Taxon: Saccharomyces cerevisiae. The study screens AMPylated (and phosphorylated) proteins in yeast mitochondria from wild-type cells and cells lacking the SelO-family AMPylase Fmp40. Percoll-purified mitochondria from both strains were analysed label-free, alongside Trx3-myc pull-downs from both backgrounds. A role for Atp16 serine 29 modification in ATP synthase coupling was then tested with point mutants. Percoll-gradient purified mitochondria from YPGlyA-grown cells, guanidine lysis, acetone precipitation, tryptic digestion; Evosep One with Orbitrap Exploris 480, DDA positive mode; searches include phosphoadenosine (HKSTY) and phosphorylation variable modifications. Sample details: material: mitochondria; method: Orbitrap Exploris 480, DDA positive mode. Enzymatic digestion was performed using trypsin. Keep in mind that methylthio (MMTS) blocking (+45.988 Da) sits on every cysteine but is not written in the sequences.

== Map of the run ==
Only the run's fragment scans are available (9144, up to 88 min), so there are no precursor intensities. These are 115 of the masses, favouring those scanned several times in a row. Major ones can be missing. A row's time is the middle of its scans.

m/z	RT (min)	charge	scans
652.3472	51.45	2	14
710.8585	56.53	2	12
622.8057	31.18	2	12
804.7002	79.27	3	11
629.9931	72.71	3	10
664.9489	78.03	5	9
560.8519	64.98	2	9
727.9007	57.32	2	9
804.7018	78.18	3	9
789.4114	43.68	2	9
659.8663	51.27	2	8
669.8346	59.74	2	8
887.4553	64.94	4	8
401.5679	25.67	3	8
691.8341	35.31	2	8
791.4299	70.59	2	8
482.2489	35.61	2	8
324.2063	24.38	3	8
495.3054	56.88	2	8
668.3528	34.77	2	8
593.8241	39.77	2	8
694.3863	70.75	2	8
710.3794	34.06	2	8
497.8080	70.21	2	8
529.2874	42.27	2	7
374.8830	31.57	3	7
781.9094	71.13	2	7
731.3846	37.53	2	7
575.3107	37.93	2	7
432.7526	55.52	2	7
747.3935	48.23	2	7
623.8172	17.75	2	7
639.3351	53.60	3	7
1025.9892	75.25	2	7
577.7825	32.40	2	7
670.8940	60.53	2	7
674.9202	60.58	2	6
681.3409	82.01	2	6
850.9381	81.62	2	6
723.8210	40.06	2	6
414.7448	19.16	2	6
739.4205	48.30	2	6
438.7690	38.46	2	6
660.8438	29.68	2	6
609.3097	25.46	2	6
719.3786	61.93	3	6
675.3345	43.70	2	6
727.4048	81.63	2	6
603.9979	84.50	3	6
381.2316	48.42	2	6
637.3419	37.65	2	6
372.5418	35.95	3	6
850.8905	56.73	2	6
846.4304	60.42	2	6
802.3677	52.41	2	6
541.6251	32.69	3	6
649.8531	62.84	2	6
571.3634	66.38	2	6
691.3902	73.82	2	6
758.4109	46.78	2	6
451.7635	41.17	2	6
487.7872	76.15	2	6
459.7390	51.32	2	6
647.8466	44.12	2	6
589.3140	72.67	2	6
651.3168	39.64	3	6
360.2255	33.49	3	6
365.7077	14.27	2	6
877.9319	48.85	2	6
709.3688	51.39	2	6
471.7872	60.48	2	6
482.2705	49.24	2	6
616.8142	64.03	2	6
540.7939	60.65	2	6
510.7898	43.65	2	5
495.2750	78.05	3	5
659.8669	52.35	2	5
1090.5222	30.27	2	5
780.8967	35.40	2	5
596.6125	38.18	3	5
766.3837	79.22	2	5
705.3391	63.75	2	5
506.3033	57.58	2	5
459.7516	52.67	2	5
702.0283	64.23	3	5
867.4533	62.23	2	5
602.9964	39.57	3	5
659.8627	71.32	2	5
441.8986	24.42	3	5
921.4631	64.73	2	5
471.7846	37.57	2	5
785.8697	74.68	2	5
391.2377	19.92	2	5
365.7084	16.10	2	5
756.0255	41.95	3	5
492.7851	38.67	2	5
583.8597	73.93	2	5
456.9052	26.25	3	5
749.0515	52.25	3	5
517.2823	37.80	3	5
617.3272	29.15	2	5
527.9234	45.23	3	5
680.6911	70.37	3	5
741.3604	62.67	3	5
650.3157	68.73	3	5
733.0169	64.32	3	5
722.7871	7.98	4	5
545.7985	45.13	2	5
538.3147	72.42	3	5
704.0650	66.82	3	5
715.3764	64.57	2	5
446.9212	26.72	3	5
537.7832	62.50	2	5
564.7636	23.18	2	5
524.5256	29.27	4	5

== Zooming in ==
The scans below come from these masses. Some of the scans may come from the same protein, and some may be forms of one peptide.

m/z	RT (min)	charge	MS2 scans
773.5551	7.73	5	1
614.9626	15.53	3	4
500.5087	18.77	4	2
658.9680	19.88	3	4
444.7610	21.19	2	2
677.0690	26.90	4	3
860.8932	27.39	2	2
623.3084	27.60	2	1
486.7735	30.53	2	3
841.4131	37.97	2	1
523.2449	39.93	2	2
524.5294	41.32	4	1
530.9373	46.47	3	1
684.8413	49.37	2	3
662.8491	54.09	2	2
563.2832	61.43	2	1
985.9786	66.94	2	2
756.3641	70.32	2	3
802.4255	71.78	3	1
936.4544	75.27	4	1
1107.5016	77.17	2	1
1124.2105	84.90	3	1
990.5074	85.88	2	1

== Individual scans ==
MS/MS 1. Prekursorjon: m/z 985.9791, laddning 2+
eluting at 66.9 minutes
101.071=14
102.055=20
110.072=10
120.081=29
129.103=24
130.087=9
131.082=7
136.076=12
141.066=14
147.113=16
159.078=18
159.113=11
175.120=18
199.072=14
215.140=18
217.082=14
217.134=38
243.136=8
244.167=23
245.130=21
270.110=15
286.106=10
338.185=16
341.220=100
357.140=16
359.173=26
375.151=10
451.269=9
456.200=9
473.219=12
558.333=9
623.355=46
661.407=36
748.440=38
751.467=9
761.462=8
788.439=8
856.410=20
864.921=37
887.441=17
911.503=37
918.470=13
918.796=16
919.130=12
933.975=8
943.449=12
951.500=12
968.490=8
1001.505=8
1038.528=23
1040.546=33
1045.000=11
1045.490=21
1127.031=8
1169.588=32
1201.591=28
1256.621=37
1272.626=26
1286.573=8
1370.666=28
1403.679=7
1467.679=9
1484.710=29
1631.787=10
Peptide call: ELPFNNSEEYSPLLYR
P(correct): 99%
Source protein: Vacuolar transporter chaperone 3 complex subunit 3 (VTC3, Q02725)
What each peak is: 102.055 (a1), 120.081 (imm F), 136.076 (imm Y), 175.120 (y1), 215.140 (a2), 243.136 (b2), 338.185 (y2), 359.173 (internal-PFN), 451.269 (y3), 473.219 (internal-PFNN), 661.407 (y5), 748.440 (y6), 856.410 (y14-17^2), 864.921 (y14^2), 911.503 (y7), 1040.546 (y8), 1169.588 (y9), 1256.621 (y10), 1370.666 (y11), 1467.679 (y12-17), 1484.710 (y12), 1631.787 (y13)

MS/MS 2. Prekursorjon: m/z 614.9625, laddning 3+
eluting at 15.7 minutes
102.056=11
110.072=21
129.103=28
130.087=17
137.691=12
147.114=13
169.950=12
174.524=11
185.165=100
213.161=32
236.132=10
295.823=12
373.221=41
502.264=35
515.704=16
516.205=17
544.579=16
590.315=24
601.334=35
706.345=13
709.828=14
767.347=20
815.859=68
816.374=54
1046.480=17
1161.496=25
Peptide call: IVPDEKDTDNDVEPTR
P(correct): 99%
Source protein: Lon protease homolog, mitochondrial (PIM1, P36775)
What each peak is: 102.056 (imm E), 185.165 (a2), 213.161 (b2), 373.221 (y3), 502.264 (y4), 601.334 (y5), 709.828 (y12^2), 767.347 (y13^2), 815.859 (y14^2), 1046.480 (y9), 1161.496 (y10)

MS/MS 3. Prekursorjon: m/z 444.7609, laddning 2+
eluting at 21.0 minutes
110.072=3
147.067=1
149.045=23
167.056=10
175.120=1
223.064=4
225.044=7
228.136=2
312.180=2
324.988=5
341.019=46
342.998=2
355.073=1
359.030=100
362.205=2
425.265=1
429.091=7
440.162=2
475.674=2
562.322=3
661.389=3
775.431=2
Peptide call: INVSISQK
P(correct): 90%
Source protein: Lon protease homolog, mitochondrial (PIM1, P36775)
What each peak is: 228.136 (b2), 362.205 (y3), 562.322 (y5), 661.389 (y6), 775.431 (y7)

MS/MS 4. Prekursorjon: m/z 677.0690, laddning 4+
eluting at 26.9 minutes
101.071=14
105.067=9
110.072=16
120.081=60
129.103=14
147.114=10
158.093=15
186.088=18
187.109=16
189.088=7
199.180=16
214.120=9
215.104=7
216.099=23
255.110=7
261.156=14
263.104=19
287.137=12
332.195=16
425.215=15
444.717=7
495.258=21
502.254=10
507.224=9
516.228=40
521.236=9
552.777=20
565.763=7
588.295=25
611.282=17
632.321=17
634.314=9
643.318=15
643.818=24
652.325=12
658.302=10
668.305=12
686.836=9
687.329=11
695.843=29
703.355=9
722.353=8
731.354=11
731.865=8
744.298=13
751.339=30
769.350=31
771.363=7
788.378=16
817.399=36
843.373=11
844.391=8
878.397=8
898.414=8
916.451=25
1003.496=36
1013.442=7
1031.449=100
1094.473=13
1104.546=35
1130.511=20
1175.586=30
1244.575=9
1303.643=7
Peptide call: STVHGEGTFDVNASQATSVNAHYANK
P(correct): 99%
Source protein: Probable oxidoreductase AIM17 (AIM17, P23180)
What each peak is: 101.071 (imm Q), 110.072 (imm H), 120.081 (imm F), 129.103 (y1-18), 147.114 (y1), 158.093 (internal-NA-28), 186.088 (internal-NA), 187.109 (internal-SV), 189.088 (b2), 214.120 (internal-VN), 215.104 (internal-DV), 216.099 (internal-SQ), 261.156 (y2), 263.104 (internal-FD), 287.137 (internal-ASQ), 332.195 (y3), 425.215 (b4), 495.258 (y4), 502.254 (y9^2), 507.224 (b10-18^2), 516.228 (b10^2), 552.777 (y10^2), 565.763 (b11^2), 588.295 (y11^2), 611.282 (b6), 632.321 (y5), 643.318 (y12-18^2), 643.818 (y12-17^2), 652.325 (y12^2), 658.302 (b13^2), 668.305 (b7), 686.836 (y13-18^2), 687.329 (y13-17^2), 695.843 (y13^2), 703.355 (y6), 722.353 (y14-18^2), 731.354 (y14^2), 751.339 (b8-18), 769.350 (b8), 788.378 (y15^2), 817.399 (y7), 843.373 (b17-17^2), 898.414 (b9-18), 1003.496 (y9), 1013.442 (b10-18), 1031.449 (b10), 1104.546 (y10), 1130.511 (b11), 1175.586 (y11), 1244.575 (b12), 1303.643 (y12)

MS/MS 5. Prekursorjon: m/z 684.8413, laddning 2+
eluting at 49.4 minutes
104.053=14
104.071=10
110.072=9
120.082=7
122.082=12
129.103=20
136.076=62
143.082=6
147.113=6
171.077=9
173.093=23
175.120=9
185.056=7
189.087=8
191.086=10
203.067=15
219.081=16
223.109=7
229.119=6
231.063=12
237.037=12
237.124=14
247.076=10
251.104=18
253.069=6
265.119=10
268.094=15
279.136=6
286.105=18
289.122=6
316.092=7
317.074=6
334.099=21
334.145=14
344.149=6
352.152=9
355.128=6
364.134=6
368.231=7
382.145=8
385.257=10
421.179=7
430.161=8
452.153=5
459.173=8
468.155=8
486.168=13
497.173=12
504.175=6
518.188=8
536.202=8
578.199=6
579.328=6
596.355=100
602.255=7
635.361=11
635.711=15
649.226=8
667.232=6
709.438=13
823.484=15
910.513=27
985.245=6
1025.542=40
Peptide call: DDIDSNIPNPLR
P(correct): 99%
Source protein: Vacuolar transporter chaperone 3 complex subunit 3 (VTC3, Q02725)
What each peak is: 175.120 (y1), 203.067 (a2), 231.063 (b2), 344.149 (b3), 368.231 (y3-17), 385.257 (y3), 459.173 (b4), 579.328 (y5-17), 596.355 (y5), 709.438 (y6), 823.484 (y7), 910.513 (y8), 1025.542 (y9)

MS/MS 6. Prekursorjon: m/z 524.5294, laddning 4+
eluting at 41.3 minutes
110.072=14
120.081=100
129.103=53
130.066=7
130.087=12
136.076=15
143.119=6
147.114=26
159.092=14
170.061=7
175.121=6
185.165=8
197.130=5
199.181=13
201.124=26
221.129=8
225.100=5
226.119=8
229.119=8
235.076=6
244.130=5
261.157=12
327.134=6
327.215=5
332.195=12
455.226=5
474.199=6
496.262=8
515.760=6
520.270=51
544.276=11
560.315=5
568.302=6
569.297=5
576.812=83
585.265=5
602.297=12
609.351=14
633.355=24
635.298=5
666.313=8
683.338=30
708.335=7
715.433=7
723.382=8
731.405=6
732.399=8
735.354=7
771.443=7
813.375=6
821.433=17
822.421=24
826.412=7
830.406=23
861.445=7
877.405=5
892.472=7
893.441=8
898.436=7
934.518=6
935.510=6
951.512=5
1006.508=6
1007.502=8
Peptide call: DIKPDNFLIGRPGQPDANK
P(correct): 99%
Source protein: Casein kinase I homolog 2 (YCK2, P23292)
What each peak is: 120.081 (imm F), 129.103 (y1-18), 130.087 (y1-17), 147.114 (y1), 201.124 (a2), 226.119 (internal-QP), 229.119 (b2), 244.130 (y2-17), 261.157 (y2), 327.134 (internal-PDN), 327.215 (internal-IGR), 332.195 (y3), 455.226 (internal-KPDN), 474.199 (internal-PDNF), 520.270 (y10^2), 544.276 (y5), 568.302 (y11-17^2), 569.297 (b5), 576.812 (y11^2), 633.355 (y12^2), 666.313 (b6-17), 683.338 (b6), 813.375 (b7-17), 821.433 (y15^2), 826.412 (y8), 830.406 (b7), 861.445 (y16-17^2)

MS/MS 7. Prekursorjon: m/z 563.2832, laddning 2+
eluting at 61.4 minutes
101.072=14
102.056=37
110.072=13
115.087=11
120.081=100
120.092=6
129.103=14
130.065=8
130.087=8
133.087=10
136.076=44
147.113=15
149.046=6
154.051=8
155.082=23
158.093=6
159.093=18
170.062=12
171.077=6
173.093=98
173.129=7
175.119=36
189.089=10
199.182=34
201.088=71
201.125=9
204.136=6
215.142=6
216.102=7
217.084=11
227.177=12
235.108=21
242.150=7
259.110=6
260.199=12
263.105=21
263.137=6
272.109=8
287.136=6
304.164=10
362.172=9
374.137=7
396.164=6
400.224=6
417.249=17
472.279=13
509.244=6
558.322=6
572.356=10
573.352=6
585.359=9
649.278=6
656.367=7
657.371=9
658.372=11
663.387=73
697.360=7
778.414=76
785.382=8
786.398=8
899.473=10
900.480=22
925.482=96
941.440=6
Peptide call: AEFDVFLER
P(correct): 99%
Source protein: Exocyst complex component SEC6 (SEC6, P32844)
What each peak is: 102.056 (imm E), 120.081 (imm F), 158.093 (y1-17), 173.093 (a2), 175.119 (y1), 201.088 (b2), 235.108 (internal-FD-28), 263.105 (internal-FD), 287.136 (y2-17), 304.164 (y2), 362.172 (internal-FDV), 400.224 (y3-17), 417.249 (y3), 509.244 (internal-FDVF), 663.387 (y5), 778.414 (y6), 925.482 (y7)

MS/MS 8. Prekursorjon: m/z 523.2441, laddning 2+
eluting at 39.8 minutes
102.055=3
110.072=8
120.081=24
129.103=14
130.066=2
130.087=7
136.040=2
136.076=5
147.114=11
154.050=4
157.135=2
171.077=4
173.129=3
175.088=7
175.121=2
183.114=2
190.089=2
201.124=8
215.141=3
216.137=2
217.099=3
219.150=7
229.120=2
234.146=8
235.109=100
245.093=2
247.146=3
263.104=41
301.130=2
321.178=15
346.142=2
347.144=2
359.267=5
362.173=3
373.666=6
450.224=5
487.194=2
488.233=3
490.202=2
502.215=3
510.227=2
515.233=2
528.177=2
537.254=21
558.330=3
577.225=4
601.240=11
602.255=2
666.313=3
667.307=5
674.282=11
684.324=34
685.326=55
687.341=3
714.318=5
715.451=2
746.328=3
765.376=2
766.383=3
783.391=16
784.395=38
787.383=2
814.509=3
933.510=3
Peptide call: DFVFSESSK
P(correct): 99%
Source protein: Mitochondrial 2-methylisocitrate lyase ICL2 (ICL2, Q12031)
What each peak is: 102.055 (imm E), 120.081 (imm F), 129.103 (y1-18), 130.087 (y1-17), 147.114 (y1), 216.137 (y2-18), 217.099 (y4-17^2), 219.150 (internal-FV-28), 234.146 (y2), 235.109 (a2), 245.093 (b2-18), 247.146 (internal-FV), 263.104 (b2), 321.178 (y3), 362.173 (b3), 450.224 (y4), 537.254 (y5), 666.313 (y6-18), 684.324 (y6), 765.376 (y7-18), 783.391 (y7)

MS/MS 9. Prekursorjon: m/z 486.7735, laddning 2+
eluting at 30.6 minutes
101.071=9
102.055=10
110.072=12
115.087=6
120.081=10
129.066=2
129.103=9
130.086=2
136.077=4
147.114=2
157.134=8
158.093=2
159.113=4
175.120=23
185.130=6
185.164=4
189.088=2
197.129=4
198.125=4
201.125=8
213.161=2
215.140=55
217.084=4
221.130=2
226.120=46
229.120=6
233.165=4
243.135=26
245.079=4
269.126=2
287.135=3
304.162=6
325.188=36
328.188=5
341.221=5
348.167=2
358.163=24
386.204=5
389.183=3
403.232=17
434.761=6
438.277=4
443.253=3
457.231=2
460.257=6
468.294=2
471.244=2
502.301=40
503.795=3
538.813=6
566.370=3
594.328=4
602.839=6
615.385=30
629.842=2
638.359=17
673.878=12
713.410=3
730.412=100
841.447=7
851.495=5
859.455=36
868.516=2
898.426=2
Peptide call: LEDIVVER
P(correct): 99%
Source protein: Lon protease homolog, mitochondrial (PIM1, P36775)
What each peak is: 102.055 (imm E), 158.093 (y1-17), 175.120 (y1), 185.164 (internal-IV-28), 201.125 (internal-DI-28), 213.161 (internal-IV), 215.140 (a2), 217.084 (internal-ED-28), 229.120 (internal-DI), 243.135 (b2), 245.079 (internal-ED), 287.135 (y2-17), 304.162 (y2), 328.188 (internal-DIV), 358.163 (b3), 386.204 (y3-17), 403.232 (y3), 443.253 (a4), 457.231 (internal-EDIV), 471.244 (b4), 502.301 (y4), 615.385 (y5), 730.412 (y6), 841.447 (y7-18), 859.455 (y7)

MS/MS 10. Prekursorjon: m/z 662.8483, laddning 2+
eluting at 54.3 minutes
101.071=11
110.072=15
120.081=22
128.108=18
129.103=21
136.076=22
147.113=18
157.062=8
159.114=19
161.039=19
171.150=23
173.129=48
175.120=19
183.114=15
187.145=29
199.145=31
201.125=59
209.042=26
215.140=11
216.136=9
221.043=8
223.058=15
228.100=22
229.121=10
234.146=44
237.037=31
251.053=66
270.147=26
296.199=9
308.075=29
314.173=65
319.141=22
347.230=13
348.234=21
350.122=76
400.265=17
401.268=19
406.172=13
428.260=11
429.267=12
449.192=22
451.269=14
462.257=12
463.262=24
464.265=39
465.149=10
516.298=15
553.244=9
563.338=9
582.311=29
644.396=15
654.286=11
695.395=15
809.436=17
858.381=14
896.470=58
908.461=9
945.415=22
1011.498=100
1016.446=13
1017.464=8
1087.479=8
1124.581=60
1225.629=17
Peptide call: VTIDSNIMYIR
P(correct): 99%
Source protein: Vacuolar transporter chaperone 3 complex subunit 3 (VTC3, Q02725)
What each peak is: 136.076 (imm Y), 173.129 (a2), 175.120 (y1), 183.114 (b2-18), 201.125 (b2), 296.199 (b3-18), 451.269 (y3), 582.311 (y4), 695.395 (y5), 809.436 (y6), 896.470 (y7), 1011.498 (y8), 1124.581 (y9), 1225.629 (y10)

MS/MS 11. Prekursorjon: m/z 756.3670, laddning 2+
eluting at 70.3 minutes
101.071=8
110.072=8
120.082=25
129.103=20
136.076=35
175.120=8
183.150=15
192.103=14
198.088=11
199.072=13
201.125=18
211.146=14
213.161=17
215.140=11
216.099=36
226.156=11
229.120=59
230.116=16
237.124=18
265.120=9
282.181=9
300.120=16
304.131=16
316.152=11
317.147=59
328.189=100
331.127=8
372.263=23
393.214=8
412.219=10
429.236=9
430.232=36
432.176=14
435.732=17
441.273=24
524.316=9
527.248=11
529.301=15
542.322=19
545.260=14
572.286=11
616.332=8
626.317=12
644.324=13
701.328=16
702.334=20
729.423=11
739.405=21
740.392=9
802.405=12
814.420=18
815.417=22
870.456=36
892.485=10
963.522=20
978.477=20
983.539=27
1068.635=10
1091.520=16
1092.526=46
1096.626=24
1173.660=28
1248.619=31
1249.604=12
Peptide call: YTGVNYIESYFR
P(correct): 90%
Source protein: Probable quinone oxidoreductase (ZTA1, P38230)
What each peak is: 120.082 (imm F), 136.076 (imm Y), 175.120 (y1), 237.124 (a2), 265.120 (b2), 304.131 (b3-18), 572.286 (y4), 701.328 (y5), 814.420 (y6), 1091.520 (y8)

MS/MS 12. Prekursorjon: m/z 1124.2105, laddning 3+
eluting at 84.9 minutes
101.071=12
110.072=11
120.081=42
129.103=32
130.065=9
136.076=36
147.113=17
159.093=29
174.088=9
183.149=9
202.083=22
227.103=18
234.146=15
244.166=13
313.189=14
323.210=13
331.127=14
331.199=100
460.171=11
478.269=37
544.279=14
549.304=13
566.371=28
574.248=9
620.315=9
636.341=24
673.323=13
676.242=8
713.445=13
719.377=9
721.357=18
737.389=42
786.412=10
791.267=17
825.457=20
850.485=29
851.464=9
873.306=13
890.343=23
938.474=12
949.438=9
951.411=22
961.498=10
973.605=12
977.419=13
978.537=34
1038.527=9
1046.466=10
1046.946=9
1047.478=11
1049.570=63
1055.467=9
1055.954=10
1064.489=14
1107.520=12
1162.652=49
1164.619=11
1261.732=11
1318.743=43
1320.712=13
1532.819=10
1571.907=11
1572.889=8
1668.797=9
Peptide call: NSEEDTDVITDKNDVYDVGVLAQITSAFPSK
P(correct): 99%
Source protein: Lon protease homolog, mitochondrial (PIM1, P36775)
What each peak is: 101.071 (imm Q), 120.081 (imm F), 129.103 (y1-18), 136.076 (imm Y), 147.113 (y1), 174.088 (a2), 202.083 (b2), 234.146 (y2), 313.189 (y3-18), 331.127 (b3), 331.199 (y3), 460.171 (b4), 478.269 (y4), 549.304 (y5), 636.341 (y6), 676.242 (b6), 719.377 (y7-18), 737.389 (y7), 791.267 (b7), 850.485 (y8), 873.306 (b8-17), 890.343 (b8), 961.498 (y9-17), 977.419 (b17^2), 978.537 (y9), 1046.466 (b19-18^2), 1046.946 (b19-17^2), 1049.570 (y10), 1055.467 (b19^2), 1162.652 (y11), 1261.732 (y12), 1318.743 (y13), 1532.819 (y15)

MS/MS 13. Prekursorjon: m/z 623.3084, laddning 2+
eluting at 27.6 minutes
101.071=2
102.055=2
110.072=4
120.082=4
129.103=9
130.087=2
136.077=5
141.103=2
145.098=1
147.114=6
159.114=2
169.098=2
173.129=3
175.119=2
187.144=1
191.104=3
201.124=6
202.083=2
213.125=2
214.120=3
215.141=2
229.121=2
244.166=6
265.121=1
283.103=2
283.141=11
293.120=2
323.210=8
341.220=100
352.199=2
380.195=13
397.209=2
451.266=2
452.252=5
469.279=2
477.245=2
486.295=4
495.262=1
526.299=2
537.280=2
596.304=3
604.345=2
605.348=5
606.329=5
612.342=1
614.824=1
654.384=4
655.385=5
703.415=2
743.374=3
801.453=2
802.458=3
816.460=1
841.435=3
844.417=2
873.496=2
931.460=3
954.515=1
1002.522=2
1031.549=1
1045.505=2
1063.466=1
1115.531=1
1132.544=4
Peptide call: ISNSTFAQYSK
P(correct): 90%
Source protein: Probable quinone oxidoreductase (ZTA1, P38230)
What each peak is: 101.071 (imm Q), 120.082 (imm F), 129.103 (y1-18), 130.087 (y1-17), 136.077 (imm Y), 147.114 (y1), 173.129 (a2), 201.124 (b2), 397.209 (y3), 596.304 (y5), 743.374 (y6), 844.417 (y7), 931.460 (y8), 1045.505 (y9), 1132.544 (y10)

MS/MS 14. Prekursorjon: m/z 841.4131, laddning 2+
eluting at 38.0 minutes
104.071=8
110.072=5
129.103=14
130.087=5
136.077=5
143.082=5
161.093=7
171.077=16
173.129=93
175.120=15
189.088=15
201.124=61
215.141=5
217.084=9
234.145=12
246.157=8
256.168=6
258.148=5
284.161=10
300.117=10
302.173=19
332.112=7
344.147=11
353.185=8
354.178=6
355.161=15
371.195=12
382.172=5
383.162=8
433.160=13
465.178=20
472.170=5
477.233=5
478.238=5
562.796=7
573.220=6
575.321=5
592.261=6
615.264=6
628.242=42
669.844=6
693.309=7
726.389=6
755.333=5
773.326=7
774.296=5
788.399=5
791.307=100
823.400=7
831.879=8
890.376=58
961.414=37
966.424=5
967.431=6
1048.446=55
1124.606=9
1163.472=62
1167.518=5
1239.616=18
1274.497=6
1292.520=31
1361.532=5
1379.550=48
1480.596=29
Peptide call: DDLVDGGANHLAETVR
P(correct): 90%
Source protein: Lipoyl synthase, mitochondrial (LIP5, P32875)
What each peak is: 110.072 (imm H), 175.120 (y1), 344.147 (b3), 562.796 (y11^2), 575.321 (y5), 615.264 (b6), 669.844 (y13^2), 726.389 (y14^2), 1239.616 (y12)

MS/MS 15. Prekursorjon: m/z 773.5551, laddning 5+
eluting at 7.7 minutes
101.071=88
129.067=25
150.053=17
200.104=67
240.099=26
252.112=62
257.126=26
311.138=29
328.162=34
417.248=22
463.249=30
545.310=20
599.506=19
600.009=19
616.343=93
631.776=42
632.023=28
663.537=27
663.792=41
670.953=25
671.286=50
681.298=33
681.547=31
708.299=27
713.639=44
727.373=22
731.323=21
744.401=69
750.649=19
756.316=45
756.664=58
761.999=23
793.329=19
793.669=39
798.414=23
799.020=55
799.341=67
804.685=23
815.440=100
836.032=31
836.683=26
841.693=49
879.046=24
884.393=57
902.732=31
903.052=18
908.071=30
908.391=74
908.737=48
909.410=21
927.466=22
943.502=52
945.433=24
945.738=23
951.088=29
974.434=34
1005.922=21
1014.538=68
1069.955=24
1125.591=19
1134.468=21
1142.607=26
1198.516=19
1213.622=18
Peptide call: NHQYSSPDHHHHYNQQQQQQQAQAQAQAQAQAK
P(correct): 90%
Source protein: Casein kinase I homolog 2 (YCK2, P23292)
What each peak is: 101.071 (imm Q), 200.104 (internal-QA), 252.112 (b2), 257.126 (internal-QQ), 328.162 (internal-QQA), 417.248 (y4), 545.310 (y5), 616.343 (y6), 670.953 (b16^3), 671.286 (b16^3 13C), 713.639 (b17^3), 727.373 (y7-17), 744.401 (y7), 756.316 (b18^3), 798.414 (y8-17), 799.020 (b19^3), 815.440 (y8), 841.693 (b20^3), 884.393 (b21^3), 908.071 (b22^3), 927.466 (y17^2), 943.502 (y9), 974.434 (b24^3), 1005.922 (b16^2), 1014.538 (y10), 1069.955 (b17^2), 1125.591 (y11-17), 1142.607 (y11), 1213.622 (y12)

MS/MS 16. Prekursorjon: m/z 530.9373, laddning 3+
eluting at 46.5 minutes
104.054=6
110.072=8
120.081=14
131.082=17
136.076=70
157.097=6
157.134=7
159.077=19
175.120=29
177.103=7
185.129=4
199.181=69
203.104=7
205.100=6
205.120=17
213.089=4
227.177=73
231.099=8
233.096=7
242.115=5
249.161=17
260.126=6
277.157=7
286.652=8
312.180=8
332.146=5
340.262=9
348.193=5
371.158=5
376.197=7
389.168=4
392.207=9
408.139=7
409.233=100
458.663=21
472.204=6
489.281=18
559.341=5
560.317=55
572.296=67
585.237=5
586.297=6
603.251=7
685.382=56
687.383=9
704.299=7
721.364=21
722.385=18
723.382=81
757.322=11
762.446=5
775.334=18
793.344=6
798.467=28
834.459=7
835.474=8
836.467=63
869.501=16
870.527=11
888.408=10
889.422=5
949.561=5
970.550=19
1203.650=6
Peptide call: TGTETMTALLYPHR
P(correct): 99%
Source protein: Lon protease homolog, mitochondrial (PIM1, P36775)
What each peak is: 104.054 (imm M), 110.072 (imm H), 131.082 (a2), 136.076 (imm Y), 157.134 (internal-AL-28), 159.077 (b2), 175.120 (y1), 185.129 (internal-AL), 199.181 (internal-LL-28), 203.104 (internal-TE-28), 205.100 (internal-TM-28), 205.120 (y3^2), 213.089 (internal-TE-18), 227.177 (internal-LL), 231.099 (internal-TE), 233.096 (internal-TM), 242.115 (b3-18), 249.161 (internal-LY-28), 260.126 (b3), 277.157 (internal-LY), 286.652 (y4^2), 312.180 (y2), 332.146 (internal-TET), 371.158 (b4-18), 389.168 (b4), 392.207 (y3-17), 409.233 (y3), 472.204 (b5-18), 572.296 (y4), 603.251 (b6-18), 685.382 (y5), 704.299 (b7-18), 775.334 (b8-18), 793.344 (b8), 798.467 (y6), 869.501 (y7), 970.550 (y8)

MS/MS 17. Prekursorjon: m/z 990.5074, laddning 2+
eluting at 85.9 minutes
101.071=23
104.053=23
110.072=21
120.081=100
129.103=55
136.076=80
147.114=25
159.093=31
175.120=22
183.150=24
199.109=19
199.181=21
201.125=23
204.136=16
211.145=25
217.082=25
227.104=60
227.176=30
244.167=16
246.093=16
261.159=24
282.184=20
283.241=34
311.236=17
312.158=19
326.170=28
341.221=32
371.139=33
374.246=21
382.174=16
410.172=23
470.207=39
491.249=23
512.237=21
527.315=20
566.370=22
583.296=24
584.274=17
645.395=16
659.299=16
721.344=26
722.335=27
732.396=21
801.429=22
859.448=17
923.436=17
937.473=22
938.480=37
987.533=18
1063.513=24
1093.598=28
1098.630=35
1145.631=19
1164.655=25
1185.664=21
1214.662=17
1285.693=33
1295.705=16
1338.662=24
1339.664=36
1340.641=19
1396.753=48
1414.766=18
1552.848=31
Peptide call: DGPSAGVTMATSFLSLALNK
P(correct): 90%
Source protein: Lon protease homolog, mitochondrial (PIM1, P36775)
What each peak is: 104.053 (imm M), 120.081 (imm F), 129.103 (y1-18), 147.114 (y1), 261.159 (y2), 374.246 (y3), 410.172 (b5-18), 584.274 (b7), 645.395 (y6), 1164.655 (y11), 1295.705 (y12), 1396.753 (y13), 1552.848 (y15)

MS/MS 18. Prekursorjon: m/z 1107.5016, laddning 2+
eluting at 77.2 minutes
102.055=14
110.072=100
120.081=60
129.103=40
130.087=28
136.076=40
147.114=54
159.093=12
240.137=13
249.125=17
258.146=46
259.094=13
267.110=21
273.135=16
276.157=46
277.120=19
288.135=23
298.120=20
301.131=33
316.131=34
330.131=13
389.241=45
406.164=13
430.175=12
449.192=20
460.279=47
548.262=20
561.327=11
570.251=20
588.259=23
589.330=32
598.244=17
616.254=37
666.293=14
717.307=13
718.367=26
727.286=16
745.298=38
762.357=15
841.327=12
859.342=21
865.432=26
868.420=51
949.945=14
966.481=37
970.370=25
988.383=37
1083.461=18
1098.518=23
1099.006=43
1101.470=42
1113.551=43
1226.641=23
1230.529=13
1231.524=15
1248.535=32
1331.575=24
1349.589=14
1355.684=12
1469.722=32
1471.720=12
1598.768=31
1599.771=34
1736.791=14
Peptide call: EWYHENELFTFEEALEK
P(correct): 99%
Source protein: Mitochondrial 2-methylisocitrate lyase ICL2 (ICL2, Q12031)
What each peak is: 102.055 (a1), 110.072 (imm H), 120.081 (imm F), 129.103 (y1-18), 130.087 (y1-17), 136.076 (imm Y), 147.114 (y1), 159.093 (imm W), 249.125 (internal-FT), 258.146 (y2-18), 259.094 (internal-EE), 267.110 (internal-HE), 273.135 (internal-YH-28), 276.157 (y2), 277.120 (internal-FE), 288.135 (a2), 298.120 (b2-18), 301.131 (internal-YH), 316.131 (b2), 330.131 (internal-EEA), 389.241 (y3), 406.164 (internal-FEE), 430.175 (internal-YHE), 460.279 (y4), 588.259 (a4), 598.244 (b4-18), 616.254 (b4), 666.293 (b10-18^2), 717.307 (a5), 718.367 (y6), 727.286 (b5-18), 745.298 (b5), 841.327 (b6-18), 859.342 (b6), 865.432 (y7), 868.420 (y14^2), 949.945 (y15^2), 966.481 (y8), 970.370 (b7-18), 988.383 (b7), 1083.461 (b8-18), 1099.006 (precursor-17^2), 1101.470 (b8), 1113.551 (y9), 1226.641 (y10), 1230.529 (b9-18), 1231.524 (b9-18 13C), 1248.535 (b9), 1331.575 (b10-18), 1349.589 (b10), 1355.684 (y11), 1469.722 (y12), 1598.768 (y13), 1599.771 (y13 13C)

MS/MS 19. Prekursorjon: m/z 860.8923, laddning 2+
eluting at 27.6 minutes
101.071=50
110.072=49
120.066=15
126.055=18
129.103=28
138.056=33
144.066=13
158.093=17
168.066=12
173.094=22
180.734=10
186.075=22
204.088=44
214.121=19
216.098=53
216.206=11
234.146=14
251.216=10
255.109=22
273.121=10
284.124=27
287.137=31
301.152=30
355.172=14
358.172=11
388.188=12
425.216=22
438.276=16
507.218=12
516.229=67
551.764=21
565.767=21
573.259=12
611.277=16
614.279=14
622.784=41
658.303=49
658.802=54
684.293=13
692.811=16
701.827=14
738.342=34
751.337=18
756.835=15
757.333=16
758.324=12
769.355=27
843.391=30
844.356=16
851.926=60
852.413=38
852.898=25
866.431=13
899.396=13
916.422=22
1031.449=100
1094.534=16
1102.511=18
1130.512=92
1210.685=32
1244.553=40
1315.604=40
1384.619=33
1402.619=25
Against scan 4, this peptide measures about 984.48 Da lighter. Shared peaks include that scan's b6, b8, b10, b10^2, b11, b11^2, b12 and b13^2. Shifted by that mass: that scan's y10 to 120.066 (y1 here).
Peptide call: STVHGEGTFDVNASQAT
P(correct): 99%
Source protein: Probable oxidoreductase AIM17 (AIM17, P23180)
What each peak is: 101.071 (imm Q), 110.072 (imm H), 120.066 (y1), 173.094 (y2-18), 214.121 (internal-VN), 216.098 (internal-SQ), 255.109 (internal-NAS-18), 273.121 (internal-NAS), 287.137 (internal-ASQ), 301.152 (y3-18), 358.172 (internal-ASQA), 388.188 (y4-18), 425.216 (b4), 507.218 (b10-18^2), 516.229 (b10^2), 565.767 (b11^2), 573.259 (y6-18), 611.277 (b6), 614.279 (b12-17^2), 622.784 (b12^2), 658.303 (b13^2), 658.802 (b13^2 13C), 692.811 (b14-18^2), 701.827 (b14^2), 751.337 (b8-18), 756.835 (b15-18^2), 757.333 (b15-17^2), 769.355 (b8), 916.422 (b9), 1031.449 (b10), 1130.512 (b11), 1244.553 (b12), 1315.604 (b13), 1384.619 (b14-18), 1402.619 (b14)

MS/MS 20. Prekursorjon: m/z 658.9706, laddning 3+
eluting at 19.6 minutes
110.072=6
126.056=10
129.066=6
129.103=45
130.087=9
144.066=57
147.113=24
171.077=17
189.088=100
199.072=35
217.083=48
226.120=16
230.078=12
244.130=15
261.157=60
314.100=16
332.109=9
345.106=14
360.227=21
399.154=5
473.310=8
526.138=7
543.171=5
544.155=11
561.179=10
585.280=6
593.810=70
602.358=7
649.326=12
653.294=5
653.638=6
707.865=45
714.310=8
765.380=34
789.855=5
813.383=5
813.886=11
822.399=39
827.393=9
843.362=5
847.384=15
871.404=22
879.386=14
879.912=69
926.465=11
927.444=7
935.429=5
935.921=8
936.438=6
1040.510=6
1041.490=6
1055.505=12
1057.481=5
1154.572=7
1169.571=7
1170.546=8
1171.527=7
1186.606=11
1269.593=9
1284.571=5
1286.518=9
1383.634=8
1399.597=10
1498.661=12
Peptide call: DTDNDVEPTRDDEIVNK
P(correct): 99%
Source protein: Lon protease homolog, mitochondrial (PIM1, P36775)
What each peak is: 129.103 (y1-18), 130.087 (y1-17), 147.113 (y1), 189.088 (a2), 199.072 (b2-18), 217.083 (b2), 230.078 (internal-DN), 244.130 (y2-17), 261.157 (y2), 314.100 (b3-18), 332.109 (b3), 345.106 (internal-DND), 360.227 (y3), 473.310 (y4), 543.171 (b5-18), 544.155 (b5-17), 561.179 (b5), 593.810 (y10^2), 602.358 (y5), 649.326 (y11-18^2), 653.294 (precursor-17^3), 707.865 (y12^2), 714.310 (internal-PTRDDE), 765.380 (y13^2), 813.886 (y14-17^2), 822.399 (y14^2), 871.404 (y15-17^2), 879.912 (y15^2), 1186.606 (y10)

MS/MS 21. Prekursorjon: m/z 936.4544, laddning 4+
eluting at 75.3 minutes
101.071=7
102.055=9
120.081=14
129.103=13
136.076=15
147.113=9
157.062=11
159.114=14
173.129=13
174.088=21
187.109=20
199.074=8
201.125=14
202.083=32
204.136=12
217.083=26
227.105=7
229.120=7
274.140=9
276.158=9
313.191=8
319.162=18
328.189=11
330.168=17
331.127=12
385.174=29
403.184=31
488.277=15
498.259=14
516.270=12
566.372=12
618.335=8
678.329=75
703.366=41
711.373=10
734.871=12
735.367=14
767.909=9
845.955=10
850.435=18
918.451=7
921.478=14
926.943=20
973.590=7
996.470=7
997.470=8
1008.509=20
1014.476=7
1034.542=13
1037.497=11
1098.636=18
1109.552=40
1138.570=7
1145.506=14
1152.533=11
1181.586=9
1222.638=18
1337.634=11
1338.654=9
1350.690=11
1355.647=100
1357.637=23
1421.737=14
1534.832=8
Against scan 12, the neutral mass is about 372.18 Da heavier. Recurring here: that scan's b2, b3 and y1. Moved by the same mass: that scan's y3 to 703.366 (y6 here), y4 to 850.435 (y7 here), y5 to 921.478 (y8 here), y6 to 1008.509 (y9 here), y7 to 1109.552 (y10 here).
Peptide call: NSEEDTDVITDKNDVYDVGVLAQITSAFPSKDEK
P(correct): 90%
Source protein: Lon protease homolog, mitochondrial (PIM1, P36775)
What each peak is: 101.071 (imm Q), 102.055 (imm E), 120.081 (imm F), 129.103 (y1-18), 136.076 (imm Y), 147.113 (y1), 174.088 (a2), 202.083 (b2), 276.158 (y2), 313.191 (internal-LAQ), 328.189 (internal-DVI), 330.168 (internal-ITD), 331.127 (b3), 703.366 (y6), 711.373 (y13^2), 767.909 (y14^2), 845.955 (y16^2), 850.435 (y7), 921.478 (y8), 1008.509 (y9), 1034.542 (y19^2), 1109.552 (y10), 1152.533 (b21-18^2), 1222.638 (y11), 1350.690 (y12), 1421.737 (y13), 1534.832 (y14)

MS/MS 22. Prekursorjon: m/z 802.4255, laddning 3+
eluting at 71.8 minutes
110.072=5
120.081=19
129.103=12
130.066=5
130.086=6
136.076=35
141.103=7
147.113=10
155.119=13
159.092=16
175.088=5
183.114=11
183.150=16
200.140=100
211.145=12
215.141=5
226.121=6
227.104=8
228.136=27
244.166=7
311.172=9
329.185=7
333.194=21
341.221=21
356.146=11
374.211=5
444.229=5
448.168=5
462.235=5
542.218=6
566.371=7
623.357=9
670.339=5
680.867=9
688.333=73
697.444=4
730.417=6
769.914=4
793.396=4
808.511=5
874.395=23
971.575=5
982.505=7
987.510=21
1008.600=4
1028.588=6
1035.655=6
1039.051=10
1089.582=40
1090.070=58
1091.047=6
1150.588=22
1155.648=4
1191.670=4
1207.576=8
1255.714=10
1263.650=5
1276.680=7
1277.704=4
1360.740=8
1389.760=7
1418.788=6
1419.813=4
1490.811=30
Peptide call: NITLVRPQLYGYIADPEEWK
P(correct): 99%
Source protein: Probable quinone oxidoreductase (ZTA1, P38230)
What each peak is: 129.103 (y1-18), 130.086 (y1-17), 136.076 (imm Y), 147.113 (y1), 159.092 (imm W), 200.140 (a2), 215.141 (internal-IT), 226.121 (internal-PQ), 227.104 (internal-PE), 228.136 (b2), 311.172 (b3-18), 329.185 (b3), 333.194 (y2), 356.146 (internal-PEE), 444.229 (y3-18), 462.235 (y3), 688.333 (y5), 697.444 (b6), 874.395 (y7), 982.505 (y16^2), 1035.655 (b9), 1039.051 (y17^2), 1089.582 (y18^2), 1207.576 (y10), 1255.714 (b11), 1418.788 (b12)

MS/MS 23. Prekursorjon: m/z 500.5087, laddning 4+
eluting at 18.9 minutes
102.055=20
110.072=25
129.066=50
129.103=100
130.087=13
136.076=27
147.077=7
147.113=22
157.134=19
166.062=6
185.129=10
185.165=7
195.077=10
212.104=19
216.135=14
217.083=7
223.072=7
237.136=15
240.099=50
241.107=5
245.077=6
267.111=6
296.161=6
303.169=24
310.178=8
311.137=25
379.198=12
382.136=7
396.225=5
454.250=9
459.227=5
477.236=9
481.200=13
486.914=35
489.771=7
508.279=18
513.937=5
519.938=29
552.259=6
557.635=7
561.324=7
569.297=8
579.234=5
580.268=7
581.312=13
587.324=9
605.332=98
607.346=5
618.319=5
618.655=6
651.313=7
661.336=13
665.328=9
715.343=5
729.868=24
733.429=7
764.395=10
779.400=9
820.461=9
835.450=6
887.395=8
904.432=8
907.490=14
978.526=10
Peptide call: EQAIVHEDVASSKPPTYK
P(correct): 99%
Source protein: Oxysterol-binding protein homolog 2 (OSH2, Q12451)
What each peak is: 102.055 (a1), 110.072 (imm H), 129.103 (y1-18), 130.087 (y1-17), 136.076 (imm Y), 147.077 (y2-17^2), 147.113 (y1), 157.134 (internal-AI-28), 185.129 (internal-AI), 216.135 (internal-SK), 217.083 (internal-ED-28), 237.136 (internal-VH), 240.099 (b2-18), 245.077 (internal-ED), 267.111 (internal-HE), 296.161 (internal-PPT), 303.169 (y5^2), 310.178 (y2), 311.137 (b3-18), 382.136 (internal-HED), 454.250 (y8^2), 459.227 (internal-PPTY), 486.914 (y13^3), 489.771 (y9^2), 508.279 (y4), 519.938 (y14^3), 557.635 (y15^3), 581.312 (y16^3), 587.324 (y5-18), 605.332 (y5), 661.336 (y12^2), 729.868 (y13^2), 733.429 (y6), 779.400 (y14^2), 820.461 (y7), 907.490 (y8), 978.526 (y9)

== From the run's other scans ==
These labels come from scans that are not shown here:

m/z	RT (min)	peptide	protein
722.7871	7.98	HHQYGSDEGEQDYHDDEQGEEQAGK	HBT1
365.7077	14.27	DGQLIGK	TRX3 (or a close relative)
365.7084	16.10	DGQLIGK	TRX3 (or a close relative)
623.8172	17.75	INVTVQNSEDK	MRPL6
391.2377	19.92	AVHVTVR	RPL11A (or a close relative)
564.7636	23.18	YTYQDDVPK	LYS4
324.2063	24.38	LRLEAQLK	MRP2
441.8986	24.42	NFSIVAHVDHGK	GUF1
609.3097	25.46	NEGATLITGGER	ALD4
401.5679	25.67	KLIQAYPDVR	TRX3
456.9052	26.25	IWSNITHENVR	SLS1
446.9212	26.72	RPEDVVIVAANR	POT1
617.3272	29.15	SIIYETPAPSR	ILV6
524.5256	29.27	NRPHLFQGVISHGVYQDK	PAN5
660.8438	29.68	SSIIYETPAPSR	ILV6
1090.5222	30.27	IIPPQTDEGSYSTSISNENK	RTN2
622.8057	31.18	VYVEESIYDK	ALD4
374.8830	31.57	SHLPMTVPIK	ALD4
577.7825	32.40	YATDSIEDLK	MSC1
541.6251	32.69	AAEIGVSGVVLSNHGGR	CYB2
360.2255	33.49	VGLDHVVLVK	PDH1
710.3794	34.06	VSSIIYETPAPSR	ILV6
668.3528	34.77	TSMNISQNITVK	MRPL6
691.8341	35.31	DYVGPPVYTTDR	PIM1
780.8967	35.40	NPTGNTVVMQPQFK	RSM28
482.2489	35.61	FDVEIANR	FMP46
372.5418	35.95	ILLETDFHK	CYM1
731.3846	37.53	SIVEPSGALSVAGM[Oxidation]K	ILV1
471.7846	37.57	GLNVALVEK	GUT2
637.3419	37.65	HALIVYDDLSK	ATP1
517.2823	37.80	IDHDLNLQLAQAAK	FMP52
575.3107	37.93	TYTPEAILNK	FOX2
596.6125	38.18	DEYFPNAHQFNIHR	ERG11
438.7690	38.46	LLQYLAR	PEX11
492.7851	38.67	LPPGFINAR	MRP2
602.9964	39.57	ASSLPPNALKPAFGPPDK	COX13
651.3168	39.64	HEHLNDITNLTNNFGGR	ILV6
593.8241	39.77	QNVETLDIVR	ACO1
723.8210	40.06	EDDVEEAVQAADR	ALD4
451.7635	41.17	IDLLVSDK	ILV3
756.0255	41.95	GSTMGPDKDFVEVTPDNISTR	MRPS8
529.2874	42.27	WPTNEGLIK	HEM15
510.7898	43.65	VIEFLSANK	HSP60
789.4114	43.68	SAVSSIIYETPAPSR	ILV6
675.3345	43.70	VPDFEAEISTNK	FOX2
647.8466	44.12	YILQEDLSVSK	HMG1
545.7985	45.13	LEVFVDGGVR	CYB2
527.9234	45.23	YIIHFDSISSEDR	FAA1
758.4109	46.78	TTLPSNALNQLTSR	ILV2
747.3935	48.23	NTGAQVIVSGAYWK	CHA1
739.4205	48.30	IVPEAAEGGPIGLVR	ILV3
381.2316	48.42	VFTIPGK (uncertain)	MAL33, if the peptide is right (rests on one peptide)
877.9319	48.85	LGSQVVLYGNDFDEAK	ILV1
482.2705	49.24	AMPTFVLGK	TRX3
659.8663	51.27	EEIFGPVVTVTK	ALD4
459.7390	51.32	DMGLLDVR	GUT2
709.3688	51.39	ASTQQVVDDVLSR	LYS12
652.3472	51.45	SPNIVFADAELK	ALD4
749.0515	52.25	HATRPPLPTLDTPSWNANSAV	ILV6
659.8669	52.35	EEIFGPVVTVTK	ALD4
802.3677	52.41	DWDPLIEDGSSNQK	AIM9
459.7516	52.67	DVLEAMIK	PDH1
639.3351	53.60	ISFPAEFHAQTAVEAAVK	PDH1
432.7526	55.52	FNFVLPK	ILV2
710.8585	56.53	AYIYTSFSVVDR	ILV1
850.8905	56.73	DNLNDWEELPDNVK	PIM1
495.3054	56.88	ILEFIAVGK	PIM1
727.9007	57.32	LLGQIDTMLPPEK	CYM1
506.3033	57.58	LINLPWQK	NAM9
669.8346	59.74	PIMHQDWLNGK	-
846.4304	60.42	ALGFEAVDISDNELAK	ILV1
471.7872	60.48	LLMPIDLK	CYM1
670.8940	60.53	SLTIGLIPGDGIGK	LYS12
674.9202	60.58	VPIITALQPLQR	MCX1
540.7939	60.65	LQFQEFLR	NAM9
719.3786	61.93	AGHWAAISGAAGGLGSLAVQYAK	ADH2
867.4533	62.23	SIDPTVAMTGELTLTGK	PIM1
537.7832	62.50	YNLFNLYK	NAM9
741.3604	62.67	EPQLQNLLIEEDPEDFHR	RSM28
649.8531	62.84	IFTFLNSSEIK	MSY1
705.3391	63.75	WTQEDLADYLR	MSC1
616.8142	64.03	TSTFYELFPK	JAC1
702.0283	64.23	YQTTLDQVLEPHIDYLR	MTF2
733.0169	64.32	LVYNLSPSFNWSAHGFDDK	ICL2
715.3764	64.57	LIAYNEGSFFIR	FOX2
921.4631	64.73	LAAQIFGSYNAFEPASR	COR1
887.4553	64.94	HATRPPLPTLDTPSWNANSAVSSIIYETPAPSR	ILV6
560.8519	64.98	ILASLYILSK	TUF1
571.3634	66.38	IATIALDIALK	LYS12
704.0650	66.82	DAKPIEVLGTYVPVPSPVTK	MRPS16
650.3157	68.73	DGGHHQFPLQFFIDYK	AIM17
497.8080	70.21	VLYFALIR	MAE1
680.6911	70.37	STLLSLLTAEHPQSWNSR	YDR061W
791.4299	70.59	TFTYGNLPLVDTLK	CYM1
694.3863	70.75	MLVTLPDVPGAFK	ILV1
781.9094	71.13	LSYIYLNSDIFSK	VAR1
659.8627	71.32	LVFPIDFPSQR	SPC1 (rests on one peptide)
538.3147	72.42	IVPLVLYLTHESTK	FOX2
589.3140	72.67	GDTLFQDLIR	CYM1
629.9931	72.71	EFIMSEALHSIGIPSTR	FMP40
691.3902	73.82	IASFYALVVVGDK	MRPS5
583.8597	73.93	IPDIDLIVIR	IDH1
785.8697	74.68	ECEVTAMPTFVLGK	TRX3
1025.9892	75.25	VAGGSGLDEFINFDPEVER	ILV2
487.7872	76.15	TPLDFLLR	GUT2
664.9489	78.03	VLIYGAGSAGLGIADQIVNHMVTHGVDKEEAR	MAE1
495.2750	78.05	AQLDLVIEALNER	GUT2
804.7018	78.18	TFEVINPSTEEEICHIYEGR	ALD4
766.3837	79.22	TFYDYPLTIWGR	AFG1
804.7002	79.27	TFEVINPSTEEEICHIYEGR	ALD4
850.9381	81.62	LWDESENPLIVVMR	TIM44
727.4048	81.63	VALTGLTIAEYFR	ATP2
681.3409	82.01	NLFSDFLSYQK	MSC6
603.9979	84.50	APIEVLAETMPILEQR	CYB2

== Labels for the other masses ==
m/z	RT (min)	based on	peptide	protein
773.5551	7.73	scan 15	NHQYSSPDHHHHYNQQQQQQQAQAQAQAQAQAK	YCK2
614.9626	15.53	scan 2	IVPDEKDTDNDVEPTR	PIM1
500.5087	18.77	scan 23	EQAIVHEDVASSKPPTYK	OSH2
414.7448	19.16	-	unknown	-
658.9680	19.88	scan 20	DTDNDVEPTRDDEIVNK	PIM1
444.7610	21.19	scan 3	INVSISQK	PIM1
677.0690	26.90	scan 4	STVHGEGTFDVNASQATSVNAHYANK	AIM17
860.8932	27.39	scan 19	STVHGEGTFDVNASQAT	AIM17
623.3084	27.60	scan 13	ISNSTFAQYSK	ZTA1
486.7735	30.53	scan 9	LEDIVVER	PIM1
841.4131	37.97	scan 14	DDLVDGGANHLAETVR	LIP5
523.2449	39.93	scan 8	DFVFSESSK	ICL2
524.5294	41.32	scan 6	DIKPDNFLIGRPGQPDANK	YCK2
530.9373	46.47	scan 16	TGTETMTALLYPHR	PIM1
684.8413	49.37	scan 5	DDIDSNIPNPLR	VTC3
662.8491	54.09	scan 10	VTIDSNIMYIR	VTC3
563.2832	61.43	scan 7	AEFDVFLER	SEC6
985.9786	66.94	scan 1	ELPFNNSEEYSPLLYR	VTC3
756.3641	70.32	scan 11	YTGVNYIESYFR	ZTA1
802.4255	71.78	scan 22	NITLVRPQLYGYIADPEEWK	ZTA1
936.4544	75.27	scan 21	NSEEDTDVITDKNDVYDVGVLAQITSAFPSKDEK	PIM1
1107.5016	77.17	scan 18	EWYHENELFTFEEALEK	ICL2
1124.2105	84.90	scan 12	NSEEDTDVITDKNDVYDVGVLAQITSAFPSK	PIM1
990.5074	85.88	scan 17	DGPSAGVTMATSFLSLALNK	PIM1

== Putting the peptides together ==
- Scans 1, 5 and 10: 3 peptides of Vacuolar transporter chaperone 3 complex subunit 3 (VTC3, Q02725). These scans cover residues 151-166, 437-447 and 466-477 of its 835 residues.
- Scans 2, 3, 9, 12, 16, 17, 20 and 21: 8 peptides of Lon protease homolog, mitochondrial (PIM1, P36775). These scans cover residues 113-135, 229-276, 326-333, 897-904 and 1012-1031 of its 1133 residues.
- Scans 4 and 19: 2 peptides of Probable oxidoreductase AIM17 (AIM17, P23180). These scans cover residues 216-241 of its 465 residues.
- Scans 6 and 15: 2 peptides of Casein kinase I homolog 2 (YCK2, P23292). These scans cover residues 195-213 and 398-430 of its 546 residues.
- Scans 8 and 18: 2 peptides of Mitochondrial 2-methylisocitrate lyase ICL2 (ICL2, Q12031). These scans cover residues 41-49 and 330-346 of its 575 residues.
- Scans 11, 13 and 22: 3 peptides of Probable quinone oxidoreductase (ZTA1, P38230). These scans cover residues 44-55, 94-104 and 265-284 of its 334 residues.